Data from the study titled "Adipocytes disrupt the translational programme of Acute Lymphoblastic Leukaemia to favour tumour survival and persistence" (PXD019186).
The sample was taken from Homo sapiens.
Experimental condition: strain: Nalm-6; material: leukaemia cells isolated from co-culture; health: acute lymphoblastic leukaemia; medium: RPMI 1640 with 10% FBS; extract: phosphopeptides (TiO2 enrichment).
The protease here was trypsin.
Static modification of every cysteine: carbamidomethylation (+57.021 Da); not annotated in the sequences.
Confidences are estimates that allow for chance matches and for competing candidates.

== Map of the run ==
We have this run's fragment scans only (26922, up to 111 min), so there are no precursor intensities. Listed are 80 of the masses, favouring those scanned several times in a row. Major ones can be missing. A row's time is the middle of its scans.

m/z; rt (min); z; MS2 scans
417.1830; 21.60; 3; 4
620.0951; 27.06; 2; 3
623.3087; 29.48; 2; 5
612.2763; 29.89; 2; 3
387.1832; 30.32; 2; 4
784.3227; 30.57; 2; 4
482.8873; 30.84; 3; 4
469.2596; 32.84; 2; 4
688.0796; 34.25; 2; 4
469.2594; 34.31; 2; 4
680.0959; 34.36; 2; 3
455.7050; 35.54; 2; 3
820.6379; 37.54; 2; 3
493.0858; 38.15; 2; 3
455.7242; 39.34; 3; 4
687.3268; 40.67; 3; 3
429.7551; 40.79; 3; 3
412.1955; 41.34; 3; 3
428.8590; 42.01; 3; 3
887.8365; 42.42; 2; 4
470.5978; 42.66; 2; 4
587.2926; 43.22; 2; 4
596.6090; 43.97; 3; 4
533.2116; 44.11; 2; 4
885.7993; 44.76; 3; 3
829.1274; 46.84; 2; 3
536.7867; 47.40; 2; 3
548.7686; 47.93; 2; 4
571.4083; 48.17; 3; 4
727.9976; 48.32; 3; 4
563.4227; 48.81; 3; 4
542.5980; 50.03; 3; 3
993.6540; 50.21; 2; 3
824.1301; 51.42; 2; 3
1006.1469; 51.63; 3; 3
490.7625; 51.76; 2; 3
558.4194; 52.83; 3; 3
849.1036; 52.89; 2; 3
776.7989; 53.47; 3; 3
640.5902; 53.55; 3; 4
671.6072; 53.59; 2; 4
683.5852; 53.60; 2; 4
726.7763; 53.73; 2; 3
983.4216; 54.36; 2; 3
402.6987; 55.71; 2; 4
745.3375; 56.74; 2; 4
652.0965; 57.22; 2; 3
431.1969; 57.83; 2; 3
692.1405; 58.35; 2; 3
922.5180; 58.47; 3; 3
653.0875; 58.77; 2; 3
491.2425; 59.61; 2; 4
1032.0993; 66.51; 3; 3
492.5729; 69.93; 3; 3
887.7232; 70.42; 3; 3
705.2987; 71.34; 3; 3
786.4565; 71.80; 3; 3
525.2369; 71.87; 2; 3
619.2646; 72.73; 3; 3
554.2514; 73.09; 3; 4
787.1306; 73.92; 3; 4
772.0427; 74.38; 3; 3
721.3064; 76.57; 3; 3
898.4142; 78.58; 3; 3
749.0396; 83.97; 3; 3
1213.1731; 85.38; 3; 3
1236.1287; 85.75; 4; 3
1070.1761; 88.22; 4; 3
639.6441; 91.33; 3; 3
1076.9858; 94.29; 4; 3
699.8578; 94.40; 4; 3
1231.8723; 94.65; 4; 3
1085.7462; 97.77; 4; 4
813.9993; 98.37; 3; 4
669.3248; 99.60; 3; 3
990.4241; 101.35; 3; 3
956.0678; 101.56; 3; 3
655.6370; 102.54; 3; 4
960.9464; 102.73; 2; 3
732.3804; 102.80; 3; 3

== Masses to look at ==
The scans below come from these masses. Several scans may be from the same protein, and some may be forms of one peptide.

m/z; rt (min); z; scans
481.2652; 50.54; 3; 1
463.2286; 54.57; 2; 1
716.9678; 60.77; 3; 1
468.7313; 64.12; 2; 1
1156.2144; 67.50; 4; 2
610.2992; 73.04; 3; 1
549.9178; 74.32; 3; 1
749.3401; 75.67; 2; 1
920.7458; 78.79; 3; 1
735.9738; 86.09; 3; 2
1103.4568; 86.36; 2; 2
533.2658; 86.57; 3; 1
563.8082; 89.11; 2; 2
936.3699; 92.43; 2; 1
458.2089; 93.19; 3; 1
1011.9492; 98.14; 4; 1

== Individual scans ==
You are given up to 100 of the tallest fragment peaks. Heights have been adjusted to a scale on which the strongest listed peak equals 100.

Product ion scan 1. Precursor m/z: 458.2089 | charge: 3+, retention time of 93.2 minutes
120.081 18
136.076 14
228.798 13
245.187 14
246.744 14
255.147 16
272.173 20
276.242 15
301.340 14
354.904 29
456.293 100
Labelled peaks: y2+ = 272.173 | y4+ = 456.293 | y2-NH3+ = 255.147 | immonium F = 120.081
Ranked matches: {"S(+79.97)FDASDTLALPR": "30%", "SFDAS(+79.97)DTLALPR": "20%", "SFDASDT(+79.97)LALPR": "10%"}
Protein: Migration and invasion-inhibitory protein (MIIP, Q5JXC2), if the peptide is right

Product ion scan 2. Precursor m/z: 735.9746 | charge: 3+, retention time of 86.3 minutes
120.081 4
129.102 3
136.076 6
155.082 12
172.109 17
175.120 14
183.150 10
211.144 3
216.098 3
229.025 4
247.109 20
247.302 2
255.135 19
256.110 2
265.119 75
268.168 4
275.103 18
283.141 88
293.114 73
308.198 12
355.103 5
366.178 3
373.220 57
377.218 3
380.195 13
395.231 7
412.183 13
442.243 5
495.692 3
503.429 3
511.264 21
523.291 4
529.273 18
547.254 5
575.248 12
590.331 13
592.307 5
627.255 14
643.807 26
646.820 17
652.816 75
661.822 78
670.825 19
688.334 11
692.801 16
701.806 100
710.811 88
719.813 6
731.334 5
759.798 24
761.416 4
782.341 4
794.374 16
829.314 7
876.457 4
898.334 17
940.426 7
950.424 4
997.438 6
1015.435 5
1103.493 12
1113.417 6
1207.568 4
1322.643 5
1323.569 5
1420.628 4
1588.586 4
Labelled peaks: y1+ = 175.120 | y3+ = 373.220 | y5+ = 627.255 | y7+ = 829.314 | y13++ = 759.798 | b2+ = 293.114 | b6+ = 688.334 | y4-H3PO4+ = 442.243 | y5-H3PO4+ = 529.273 | y7-H3PO4+ = 731.334 | y8-H3PO4+ = 898.334 | y10-H3PO4+ = 1113.417 | y12-H3PO4+ = 1323.569 | y13-H3PO4+ = 1420.628 | y13-H3PO4++ = 710.811 | b2-H2O+ = 275.103 | a2+ = 265.119 | internal IPG = 268.168 | internal PGQ = 283.141 | internal PPL = 308.198 | internal PGQP = 380.195 | internal PPLS = 395.231 | internal PPLSQ = 523.291 | internal PGQPPL = 590.331 | immonium Y = 136.076
Ranked matches: {"EYIPGQPPLSQS(+79.97)SDSS(+79.97)PTR": "85%", "EYIPGQPPLS(+79.97)QSSDSS(+79.97)PTR": "10%"}
Protein: Bifunctional glutamate/proline--tRNA ligase (EPRS1, P07814)

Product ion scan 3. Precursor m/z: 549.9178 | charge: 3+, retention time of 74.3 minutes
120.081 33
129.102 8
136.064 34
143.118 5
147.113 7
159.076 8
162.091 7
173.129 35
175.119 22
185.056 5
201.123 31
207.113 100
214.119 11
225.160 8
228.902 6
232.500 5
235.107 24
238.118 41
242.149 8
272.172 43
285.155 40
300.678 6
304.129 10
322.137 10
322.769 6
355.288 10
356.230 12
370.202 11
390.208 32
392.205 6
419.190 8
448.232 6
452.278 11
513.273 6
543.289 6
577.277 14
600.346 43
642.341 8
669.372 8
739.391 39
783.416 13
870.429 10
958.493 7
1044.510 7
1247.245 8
Labelled peaks: y1+ = 175.119 | y3+ = 390.208 | y5+ = 600.346 | y5++ = 300.678 | b2+ = 235.107 | b3+ = 322.137 | y6-H3PO4+ = 669.372 | y7-H3PO4+ = 783.416 | y7-H3PO4++ = 392.205 | y10-H3PO4+ = 1044.510 | b3-H2O+ = 304.129 | a2+ = 207.113 | internal AS = 159.076 | internal SL-CO = 173.129 | internal SL = 201.123 | immonium F = 120.081
Ranked matches: {"SFSLASSSNS(+79.97)PISQR": "98%"}
Protein: Oxysterol-binding protein-related protein 11 (OSBPL11, Q9BXB4)

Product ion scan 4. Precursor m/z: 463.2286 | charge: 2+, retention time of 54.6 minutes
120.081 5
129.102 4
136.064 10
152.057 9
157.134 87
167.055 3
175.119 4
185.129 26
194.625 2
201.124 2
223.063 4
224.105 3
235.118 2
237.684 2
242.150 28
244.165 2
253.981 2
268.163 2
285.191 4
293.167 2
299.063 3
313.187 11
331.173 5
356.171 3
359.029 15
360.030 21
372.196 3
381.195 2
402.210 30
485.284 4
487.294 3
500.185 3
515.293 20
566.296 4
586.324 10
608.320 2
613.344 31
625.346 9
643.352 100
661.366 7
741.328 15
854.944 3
Labelled peaks: y1+ = 175.119 | y4+ = 500.185 | y7+ = 741.328 | b2+ = 185.129 | b3+ = 242.150 | b4+ = 313.187 | y3-H3PO4+ = 331.173 | y4-H3PO4+ = 402.210 | y5-H3PO4+ = 515.293 | y7-H3PO4+ = 643.352 | a2+ = 157.134 | a4+ = 285.191
Ranked matches: {"AIGALAS(+79.97)SR": "55%", "AIGALASS(+79.97)R": "45%"}
Protein: Leucine zipper protein 1 (LUZP1, Q86V48)

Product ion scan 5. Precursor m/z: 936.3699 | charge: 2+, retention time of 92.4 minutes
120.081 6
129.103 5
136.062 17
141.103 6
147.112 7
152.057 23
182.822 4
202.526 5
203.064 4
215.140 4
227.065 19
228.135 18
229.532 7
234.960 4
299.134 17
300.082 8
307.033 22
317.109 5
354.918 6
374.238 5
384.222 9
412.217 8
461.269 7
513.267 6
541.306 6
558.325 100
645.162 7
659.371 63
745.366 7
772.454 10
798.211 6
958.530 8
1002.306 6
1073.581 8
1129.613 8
Labelled peaks: y1+ = 147.112 | y3+ = 374.238 | y4+ = 461.269 | y5+ = 558.325 | y6+ = 659.371 | y7+ = 772.454 | y8+ = 958.530 | y1-H2O+ = 129.103 | b3-H3PO4+ = 300.082 | b6-H3PO4+ = 645.162 | b10-H3PO4+ = 1002.306 | a2+ = 203.064 | internal IT = 215.140 | internal NI = 228.135 | internal PSN = 299.134 | internal PSNI = 412.217
Ranked matches: {"DDS(+79.97)DDDGGGWITPSNIK": "99%"}
Protein: RNA-binding protein NOB1 (NOB1, Q9ULX3)

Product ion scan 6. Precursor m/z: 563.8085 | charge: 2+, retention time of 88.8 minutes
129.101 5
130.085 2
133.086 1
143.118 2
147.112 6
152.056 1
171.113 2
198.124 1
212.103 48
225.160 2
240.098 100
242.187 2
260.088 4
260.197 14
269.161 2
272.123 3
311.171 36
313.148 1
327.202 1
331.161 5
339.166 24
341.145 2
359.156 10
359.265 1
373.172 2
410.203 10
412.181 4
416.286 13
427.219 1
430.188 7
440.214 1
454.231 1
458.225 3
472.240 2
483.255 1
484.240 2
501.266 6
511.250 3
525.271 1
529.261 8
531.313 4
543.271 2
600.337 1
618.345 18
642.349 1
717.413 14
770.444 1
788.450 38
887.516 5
Labelled peaks: no assignments
Ranked matches: unidentified

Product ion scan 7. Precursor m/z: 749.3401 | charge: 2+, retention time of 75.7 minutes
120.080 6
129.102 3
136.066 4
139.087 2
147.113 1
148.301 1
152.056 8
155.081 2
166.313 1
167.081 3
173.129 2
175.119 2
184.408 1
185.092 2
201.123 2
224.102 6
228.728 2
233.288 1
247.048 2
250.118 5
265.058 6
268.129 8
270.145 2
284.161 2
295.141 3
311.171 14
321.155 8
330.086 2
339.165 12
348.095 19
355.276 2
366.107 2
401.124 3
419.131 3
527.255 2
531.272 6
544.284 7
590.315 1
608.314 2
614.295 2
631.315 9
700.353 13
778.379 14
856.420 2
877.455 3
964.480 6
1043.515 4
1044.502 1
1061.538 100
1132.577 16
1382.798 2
Labelled peaks: y1+ = 175.119 | y5+ = 544.284 | y6+ = 631.315 | y7+ = 778.379 | y8+ = 877.455 | y9+ = 964.480 | y10+ = 1061.538 | y10++ = 531.272 | y11+ = 1132.577 | b2+ = 265.058 | b3+ = 366.107 | y5-NH3+ = 527.255 | y6-NH3+ = 614.295 | y10-H2O+ = 1043.515 | y10-NH3+ = 1044.502 | y12-H2O++ = 608.314 | b2-H3PO4+ = 167.081 | b2-H2O+ = 247.048 | b3-H3PO4+ = 268.129 | b3-H2O+ = 348.095 | b4-H3PO4+ = 339.165 | b4-H2O+ = 419.131 | b9-H3PO4+ = 856.420 | precursor-H3PO4++ = 700.353 | internal PS = 185.092 | internal PTA = 270.145 | internal PSV = 284.161 | immonium F = 120.080
Ranked matches: {"S(+79.97)PTAPSVFSPTGNR": "98%"}
Protein: Negative elongation factor A (NELFA, Q9H3P2)

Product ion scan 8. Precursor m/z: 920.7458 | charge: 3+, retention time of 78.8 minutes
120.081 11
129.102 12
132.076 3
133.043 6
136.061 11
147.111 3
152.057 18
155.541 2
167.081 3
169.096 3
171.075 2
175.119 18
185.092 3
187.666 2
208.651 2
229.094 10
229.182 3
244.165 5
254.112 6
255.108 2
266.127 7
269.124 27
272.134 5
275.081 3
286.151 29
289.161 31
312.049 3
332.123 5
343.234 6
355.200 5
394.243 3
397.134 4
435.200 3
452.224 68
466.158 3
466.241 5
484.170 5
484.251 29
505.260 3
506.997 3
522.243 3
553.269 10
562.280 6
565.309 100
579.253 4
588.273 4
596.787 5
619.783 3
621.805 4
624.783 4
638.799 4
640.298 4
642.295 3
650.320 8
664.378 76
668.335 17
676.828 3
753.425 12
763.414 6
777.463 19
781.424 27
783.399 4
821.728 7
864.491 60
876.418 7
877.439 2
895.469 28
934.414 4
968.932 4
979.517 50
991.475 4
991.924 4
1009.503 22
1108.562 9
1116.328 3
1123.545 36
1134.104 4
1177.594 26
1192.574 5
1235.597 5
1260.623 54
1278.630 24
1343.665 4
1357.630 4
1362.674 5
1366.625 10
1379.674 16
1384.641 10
Labelled peaks: y1+ = 175.119 | y2+ = 289.161 | y3+ = 452.224 | y4+ = 565.309 | y5+ = 664.378 | y6+ = 777.463 | y7+ = 864.491 | y8+ = 979.517 | y9+ = 1108.562 | b2+ = 286.151 | b4+ = 484.251 | b6+ = 668.335 | b7+ = 781.424 | b8+ = 895.469 | b9+ = 1009.503 | b9++ = 505.260 | b10+ = 1123.545 | b10++ = 562.280 | b11++ = 642.295 | b12+ = 1384.641 | y2-NH3+ = 272.134 | y3-NH3+ = 435.200 | y10-H3PO4+ = 1177.594 | y11-H3PO4+ = 1278.630 | y12-H3PO4+ = 1379.674 | b2-NH3+ = 269.124 | b4-H2O+ = 466.241 | b6-H2O+ = 650.320 | b7-H2O+ = 763.414 | b8-H2O+ = 877.439 | b10-H2O++ = 553.269 | b12-H2O+ = 1366.625 | a7+ = 753.425 | internal PS-H2O = 167.081 | internal PS = 185.092 | internal NN = 229.094 | internal NC = 275.081 | immonium C(cam) = 133.043
Ranked matches: {"ERPTPSLNNNCTTS(+79.97)EDSLVLYNR": "95%", "ERPTPSLNNNCTT(+79.97)SEDSLVLYNR": "5%"}
Protein: Bifunctional glutamate/proline--tRNA ligase (EPRS1, P07814)

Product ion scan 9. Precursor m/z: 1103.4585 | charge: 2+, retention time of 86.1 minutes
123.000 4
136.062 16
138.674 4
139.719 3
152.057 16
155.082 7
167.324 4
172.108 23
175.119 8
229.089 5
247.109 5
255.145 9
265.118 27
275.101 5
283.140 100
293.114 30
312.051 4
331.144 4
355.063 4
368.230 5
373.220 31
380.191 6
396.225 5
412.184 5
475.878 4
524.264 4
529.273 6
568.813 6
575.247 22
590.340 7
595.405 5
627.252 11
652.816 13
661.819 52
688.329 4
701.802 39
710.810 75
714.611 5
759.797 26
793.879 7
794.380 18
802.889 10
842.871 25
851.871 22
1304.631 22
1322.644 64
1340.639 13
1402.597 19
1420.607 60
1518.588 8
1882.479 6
Labelled peaks: y1+ = 175.119 | y3+ = 373.220 | y5+ = 627.252 | y13+ = 1518.588 | y13++ = 759.797 | b2+ = 293.114 | b6+ = 688.329 | y5-H3PO4+ = 529.273 | y13-H3PO4+ = 1420.607 | y13-H3PO4++ = 710.810 | y16-H3PO4++ = 851.871 | b2-H2O+ = 275.101 | a2+ = 265.118 | internal PGQ = 283.140 | internal PGQP = 380.191 | internal IPGQ = 396.225
Ranked matches: {"EYIPGQPPLS(+79.97)QSSDSS(+79.97)PTR": "40%", "EYIPGQPPLSQS(+79.97)SDSS(+79.97)PTR": "20%", "EYIPGQPPLSQSS(+79.97)DSS(+79.97)PTR": "10%", "EYIPGQPPLS(+79.97)QSSDS(+79.97)SPTR": "10%"}
Protein: Bifunctional glutamate/proline--tRNA ligase (EPRS1, P07814), if the peptide is right

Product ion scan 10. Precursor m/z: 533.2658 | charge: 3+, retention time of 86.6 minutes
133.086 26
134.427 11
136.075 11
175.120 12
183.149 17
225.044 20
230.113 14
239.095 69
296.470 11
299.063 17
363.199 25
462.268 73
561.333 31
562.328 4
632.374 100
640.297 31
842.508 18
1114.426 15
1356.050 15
Labelled peaks: y1+ = 175.120 | y3+ = 363.199 | y4+ = 462.268 | y5+ = 561.333 | y6+ = 632.374 | y8+ = 842.508
Ranked matches: {"SS(+79.97)TVTEAPIAVVTSR": "30%", "S(+79.97)STVTEAPIAVVTSR": "25%", "SSTVT(+79.97)EAPIAVVTSR": "15%", "SST(+79.97)VTEAPIAVVTSR": "15%"}
Protein: Serine/threonine-protein kinase Nek9 (NEK9, Q8TD19)

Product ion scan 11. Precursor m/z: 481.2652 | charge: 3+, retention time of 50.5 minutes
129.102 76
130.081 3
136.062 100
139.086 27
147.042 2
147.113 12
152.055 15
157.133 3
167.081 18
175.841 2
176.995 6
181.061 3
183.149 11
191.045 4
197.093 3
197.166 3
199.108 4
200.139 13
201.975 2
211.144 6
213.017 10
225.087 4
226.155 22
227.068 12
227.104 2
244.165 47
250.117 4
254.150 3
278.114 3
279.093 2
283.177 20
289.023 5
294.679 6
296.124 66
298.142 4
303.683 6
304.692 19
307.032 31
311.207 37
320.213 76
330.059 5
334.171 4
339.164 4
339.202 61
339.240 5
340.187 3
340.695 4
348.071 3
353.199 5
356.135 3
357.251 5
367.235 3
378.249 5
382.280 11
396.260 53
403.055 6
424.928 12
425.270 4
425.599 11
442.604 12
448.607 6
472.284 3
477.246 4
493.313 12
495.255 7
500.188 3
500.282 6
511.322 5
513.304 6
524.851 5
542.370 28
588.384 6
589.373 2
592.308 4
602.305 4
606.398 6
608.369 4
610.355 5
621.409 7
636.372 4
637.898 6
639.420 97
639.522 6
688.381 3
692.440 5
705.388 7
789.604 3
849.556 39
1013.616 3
Labelled peaks: y1+ = 147.113 | y2+ = 244.165 | y3+ = 357.251 | y5+ = 542.370 | y6+ = 639.420 | y6++ = 320.213 | y8+ = 849.556 | y10++ = 524.851 | y11++ = 589.373 | y12++ = 637.898 | y12+++ = 425.599 | y1-H2O+ = 129.102 | y2-H2O+ = 226.155 | y3-H2O+ = 339.240 | b2-H3PO4+ = 167.081 | b3-H3PO4+ = 296.124 | b5-H3PO4+ = 495.255 | b6-H3PO4+ = 592.308 | b7-H3PO4+ = 705.388 | b7-H3PO4++ = 353.199 | precursor-H3PO4+++ = 448.607 | internal PGK = 283.177 | internal PEA = 298.142 | internal LPGK = 396.260 | internal PLPGK = 493.313 | internal PLPGKL = 606.398 | internal PEAKPL = 636.372
Ranked matches: {"S(+79.97)PEAKPLPGKLPK": "99%"}
Protein: 28S rRNA (cytosine(4447)-C(5))-methyltransferase (NOP2, P46087)

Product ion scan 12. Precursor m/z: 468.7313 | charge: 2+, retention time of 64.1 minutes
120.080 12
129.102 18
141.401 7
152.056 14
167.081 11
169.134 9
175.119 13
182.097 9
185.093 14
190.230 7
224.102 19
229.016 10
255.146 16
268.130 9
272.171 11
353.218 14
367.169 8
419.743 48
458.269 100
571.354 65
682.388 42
Labelled peaks: y1+ = 175.119 | y2+ = 272.171 | y4+ = 458.269 | y5+ = 571.354 | y2-NH3+ = 255.146 | b2-H3PO4+ = 167.081 | b3-H3PO4+ = 268.130 | precursor-H3PO4++ = 419.743
Ranked matches: {"S(+79.97)PTLSVPR": "95%"}
Protein: Max-like protein X (MLX, Q9UH92)

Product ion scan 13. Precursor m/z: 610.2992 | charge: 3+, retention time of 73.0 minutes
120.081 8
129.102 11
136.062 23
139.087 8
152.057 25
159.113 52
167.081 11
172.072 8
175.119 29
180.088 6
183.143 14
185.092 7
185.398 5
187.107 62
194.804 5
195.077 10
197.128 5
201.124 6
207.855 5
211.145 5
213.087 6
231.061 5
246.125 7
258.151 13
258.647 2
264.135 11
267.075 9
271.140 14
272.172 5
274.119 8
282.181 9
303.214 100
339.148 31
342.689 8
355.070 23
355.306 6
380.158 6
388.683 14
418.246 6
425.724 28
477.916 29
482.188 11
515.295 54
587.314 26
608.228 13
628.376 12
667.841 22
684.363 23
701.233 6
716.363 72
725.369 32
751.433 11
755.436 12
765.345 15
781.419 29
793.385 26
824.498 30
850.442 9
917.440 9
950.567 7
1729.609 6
Labelled peaks: y1+ = 175.119 | y2+ = 303.214 | y3+ = 418.246 | y4+ = 515.295 | y4++ = 258.151 | y5+ = 628.376 | y7+ = 824.498 | y14++ = 725.369 | b2+ = 267.075 | b3+ = 380.158 | y13-H2O++ = 667.841 | y14-H2O++ = 716.363 | b3-H3PO4+ = 282.181 | internal PPDGN(+0.98) = 482.188
Ranked matches: {"S(+79.97)VLPPDGN(+0.98)GSPVLPDKR": "90%"}
Protein: ADP-ribosylation factor-like protein 6-interacting protein 6 (ARL6IP6, Q8N6S5)

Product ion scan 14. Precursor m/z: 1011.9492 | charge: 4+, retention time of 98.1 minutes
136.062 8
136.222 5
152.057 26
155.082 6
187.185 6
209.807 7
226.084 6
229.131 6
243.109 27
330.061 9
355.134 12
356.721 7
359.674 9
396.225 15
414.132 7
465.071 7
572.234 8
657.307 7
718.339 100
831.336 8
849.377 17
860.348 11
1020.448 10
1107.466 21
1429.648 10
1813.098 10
Labelled peaks: y7+ = 718.339 | y7++ = 359.674 | y8+ = 849.377 | y10+ = 1107.466 | b2+ = 243.109 | b8+ = 860.348 | b14+ = 1429.648 | b2-NH3+ = 226.084 | internal PG = 155.082 | internal PGLQ = 396.225 | internal PSGSQD = 572.234
Ranked matches: {"NQMGDSNISSPGLQPS(+79.97)TQLSNLGSTETLEEMPSGSQDK": "10%", "NQMGDSNISSPGLQPSTQLS(+79.97)NLGSTETLEEMPSGSQDK": "10%", "NQMGDSNISSPGLQPSTQLSNLGS(+79.97)TETLEEMPSGSQDK": "10%", "NQMGDSNISS(+79.97)PGLQPSTQLSNLGSTETLEEMPSGSQDK": "10%"}
Protein: mRNA-decapping enzyme 1A (DCP1A, Q9NPI6), if the peptide is right

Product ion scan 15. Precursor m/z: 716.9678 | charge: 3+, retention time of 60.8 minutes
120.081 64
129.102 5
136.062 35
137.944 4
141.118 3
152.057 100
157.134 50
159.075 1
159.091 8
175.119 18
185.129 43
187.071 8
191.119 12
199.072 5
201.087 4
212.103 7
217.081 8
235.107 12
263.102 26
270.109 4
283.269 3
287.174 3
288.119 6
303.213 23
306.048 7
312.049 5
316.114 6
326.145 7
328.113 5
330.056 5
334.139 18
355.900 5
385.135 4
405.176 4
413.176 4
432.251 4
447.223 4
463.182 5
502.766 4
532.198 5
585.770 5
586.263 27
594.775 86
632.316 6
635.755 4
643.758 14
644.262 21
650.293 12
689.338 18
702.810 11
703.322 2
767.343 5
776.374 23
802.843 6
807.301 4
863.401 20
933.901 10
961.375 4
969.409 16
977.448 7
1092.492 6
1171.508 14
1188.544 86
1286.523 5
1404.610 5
Labelled peaks: y1+ = 175.119 | y2+ = 303.213 | y3+ = 432.251 | y8+ = 961.375 | y11+ = 1286.523 | y11++ = 643.758 | b2+ = 185.129 | b4+ = 447.223 | y5-H3PO4+ = 632.316 | y6-H3PO4+ = 689.338 | y7-H3PO4+ = 776.374 | y8-H3PO4+ = 863.401 | y9-H3PO4+ = 977.448 | y11-H3PO4+ = 1188.544 | y11-H3PO4++ = 594.775 | y13-H3PO4+ = 1404.610 | y13-H3PO4++ = 702.810 | y14-H3PO4++ = 767.343 | y14-H2O++ = 807.301 | y15-H3PO4++ = 802.843 | y17-H3PO4++ = 933.901 | y18-H3PO4++ = 969.409 | b11-NH3+ = 1171.508 | a2+ = 157.134 | internal DA-CO = 159.075 | internal DA = 187.071 | internal ES-H2O = 199.072 | internal AE = 201.087 | internal PN = 212.103 | internal ES = 217.081 | internal FD-CO = 235.107 | internal FD = 263.102 | internal AES-H2O = 270.109 | internal AES = 288.119 | internal DAE = 316.114 | internal PNN = 326.145 | internal AFD = 334.139 | internal AFDA = 405.176 | internal PNNS = 413.176 | internal FDAE = 463.182 | immonium F = 120.081 | y11++ isotope = 644.262
Ranked matches: {"IAFDAESEPNNSSGS(+79.97)MEKR": "98%"}
Protein: Engulfment and cell motility protein 1 (ELMO1, Q92556)

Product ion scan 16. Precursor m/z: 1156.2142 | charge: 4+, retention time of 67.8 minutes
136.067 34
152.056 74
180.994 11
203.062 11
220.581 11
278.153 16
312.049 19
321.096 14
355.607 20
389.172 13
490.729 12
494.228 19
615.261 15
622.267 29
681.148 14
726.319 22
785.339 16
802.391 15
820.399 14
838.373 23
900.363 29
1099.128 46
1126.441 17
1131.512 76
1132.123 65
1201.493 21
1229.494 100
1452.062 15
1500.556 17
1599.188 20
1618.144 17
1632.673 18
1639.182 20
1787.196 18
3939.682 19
Labelled peaks: y2+ = 278.153 | y4+ = 494.228 | y7+ = 838.373 | y14+ = 1632.673 | b5+ = 622.267 | b6+ = 785.339 | b7+ = 900.363 | b10+ = 1229.494 | b10++ = 615.261 | b7-H3PO4+ = 802.391 | b10-H3PO4+ = 1131.512 | b15-H3PO4++ = 820.399
Ranked matches: {"RQS(+79.97)GLYDSQNPPTVNNCAQDRES(+79.97)PDGSYTEEQSQESEMK": "50%"}
Protein: Formin-binding protein 1 (FNBP1, Q96RU3), if the peptide is right

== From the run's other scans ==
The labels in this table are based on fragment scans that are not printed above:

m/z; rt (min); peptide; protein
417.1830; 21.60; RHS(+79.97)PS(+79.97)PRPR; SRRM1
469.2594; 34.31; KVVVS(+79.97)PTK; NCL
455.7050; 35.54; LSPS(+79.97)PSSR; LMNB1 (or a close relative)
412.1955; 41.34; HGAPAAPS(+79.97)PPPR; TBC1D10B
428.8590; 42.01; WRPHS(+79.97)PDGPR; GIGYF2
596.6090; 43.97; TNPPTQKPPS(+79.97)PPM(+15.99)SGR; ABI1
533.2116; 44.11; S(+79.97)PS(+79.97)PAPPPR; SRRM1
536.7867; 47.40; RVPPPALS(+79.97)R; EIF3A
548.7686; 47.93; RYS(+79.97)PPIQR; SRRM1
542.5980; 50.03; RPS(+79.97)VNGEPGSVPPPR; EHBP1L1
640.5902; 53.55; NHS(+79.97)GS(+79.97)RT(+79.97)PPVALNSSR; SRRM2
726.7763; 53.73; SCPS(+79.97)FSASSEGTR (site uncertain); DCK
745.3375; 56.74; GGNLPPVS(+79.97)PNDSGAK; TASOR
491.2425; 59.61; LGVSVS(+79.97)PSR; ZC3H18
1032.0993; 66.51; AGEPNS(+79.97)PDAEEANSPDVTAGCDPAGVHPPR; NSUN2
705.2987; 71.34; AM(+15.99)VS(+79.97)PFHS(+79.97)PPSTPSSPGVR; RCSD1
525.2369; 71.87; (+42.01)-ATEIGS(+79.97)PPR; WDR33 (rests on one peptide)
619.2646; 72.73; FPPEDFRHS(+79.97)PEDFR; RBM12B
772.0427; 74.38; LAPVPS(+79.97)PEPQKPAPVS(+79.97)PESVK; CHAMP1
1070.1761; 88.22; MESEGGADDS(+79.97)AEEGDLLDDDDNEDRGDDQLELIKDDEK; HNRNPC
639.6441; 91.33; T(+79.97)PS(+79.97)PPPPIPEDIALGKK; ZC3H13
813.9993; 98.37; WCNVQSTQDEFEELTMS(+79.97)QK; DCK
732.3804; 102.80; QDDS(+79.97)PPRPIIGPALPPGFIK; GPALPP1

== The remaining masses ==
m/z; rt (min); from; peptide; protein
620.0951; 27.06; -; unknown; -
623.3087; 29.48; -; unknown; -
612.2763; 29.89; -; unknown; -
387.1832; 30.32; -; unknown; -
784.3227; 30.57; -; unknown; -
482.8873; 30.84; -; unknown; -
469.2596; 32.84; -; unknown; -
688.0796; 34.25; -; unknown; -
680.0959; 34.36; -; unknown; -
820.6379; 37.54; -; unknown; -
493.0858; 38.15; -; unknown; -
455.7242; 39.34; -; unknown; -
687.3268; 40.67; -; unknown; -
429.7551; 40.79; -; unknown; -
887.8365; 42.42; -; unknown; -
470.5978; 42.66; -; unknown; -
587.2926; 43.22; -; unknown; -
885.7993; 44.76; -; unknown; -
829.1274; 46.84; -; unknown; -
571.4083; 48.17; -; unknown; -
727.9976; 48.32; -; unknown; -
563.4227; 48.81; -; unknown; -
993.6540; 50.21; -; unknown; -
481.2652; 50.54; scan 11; S(+79.97)PEAKPLPGKLPK; NOP2
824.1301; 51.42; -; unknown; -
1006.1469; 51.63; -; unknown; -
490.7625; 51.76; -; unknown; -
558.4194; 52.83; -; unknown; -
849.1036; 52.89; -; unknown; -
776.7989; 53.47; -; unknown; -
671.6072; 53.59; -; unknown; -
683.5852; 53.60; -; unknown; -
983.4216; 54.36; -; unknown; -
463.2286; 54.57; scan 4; AIGALAS(+79.97)SR (site uncertain); LUZP1
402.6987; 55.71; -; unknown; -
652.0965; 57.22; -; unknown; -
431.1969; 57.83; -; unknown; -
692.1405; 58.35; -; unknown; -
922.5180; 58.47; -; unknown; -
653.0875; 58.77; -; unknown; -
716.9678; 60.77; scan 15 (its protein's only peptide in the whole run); IAFDAESEPNNSSGS(+79.97)MEKR; ELMO1 (rests on one peptide)
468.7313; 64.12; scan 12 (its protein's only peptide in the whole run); S(+79.97)PTLSVPR; MLX (rests on one peptide)
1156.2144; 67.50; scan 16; RQS(+79.97)GLYDSQNPPTVNNCAQDRES(+79.97)PDGSYTEEQSQESEMK (uncertain); FNBP1, if the peptide is right
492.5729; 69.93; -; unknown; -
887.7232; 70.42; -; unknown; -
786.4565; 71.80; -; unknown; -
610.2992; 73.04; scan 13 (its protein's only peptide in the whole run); S(+79.97)VLPPDGN(+0.98)GSPVLPDKR; ARL6IP6 (rests on one peptide)
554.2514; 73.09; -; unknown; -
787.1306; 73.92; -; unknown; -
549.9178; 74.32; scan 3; SFSLASSSNS(+79.97)PISQR; OSBPL11
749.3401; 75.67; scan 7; S(+79.97)PTAPSVFSPTGNR; NELFA
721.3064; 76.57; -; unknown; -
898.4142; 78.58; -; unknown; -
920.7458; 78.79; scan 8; ERPTPSLNNNCTTS(+79.97)EDSLVLYNR (site uncertain); EPRS1
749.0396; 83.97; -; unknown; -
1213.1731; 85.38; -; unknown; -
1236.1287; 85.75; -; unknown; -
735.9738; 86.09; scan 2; EYIPGQPPLSQS(+79.97)SDSS(+79.97)PTR (site uncertain); EPRS1
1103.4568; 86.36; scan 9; EYIPGQPPLS(+79.97)QSSDSS(+79.97)PTR (only a guess); EPRS1, if the peptide is right
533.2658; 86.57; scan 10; SS(+79.97)TVTEAPIAVVTSR (site uncertain); NEK9
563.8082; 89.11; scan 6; unknown; -
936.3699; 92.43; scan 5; DDS(+79.97)DDDGGGWITPSNIK; NOB1
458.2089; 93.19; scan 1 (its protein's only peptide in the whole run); S(+79.97)FDASDTLALPR (only a guess); MIIP, if the peptide is right (rests on one peptide)
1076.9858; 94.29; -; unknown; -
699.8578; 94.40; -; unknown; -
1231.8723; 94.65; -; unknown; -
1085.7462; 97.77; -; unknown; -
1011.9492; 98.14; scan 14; NQMGDSNISSPGLQPS(+79.97)TQLSNLGSTETLEEMPSGSQDK (only a guess); DCP1A, if the peptide is right
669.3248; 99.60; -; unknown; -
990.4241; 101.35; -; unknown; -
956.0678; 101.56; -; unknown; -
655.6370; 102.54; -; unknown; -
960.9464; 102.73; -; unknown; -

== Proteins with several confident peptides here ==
- Scans 2 and 8: 2 peptides of Bifunctional glutamate/proline--tRNA ligase (EPRS1, P07814). These scans cover residues 734-756 and 871-889 of its 1512 residues. Scan 9 may belong here too.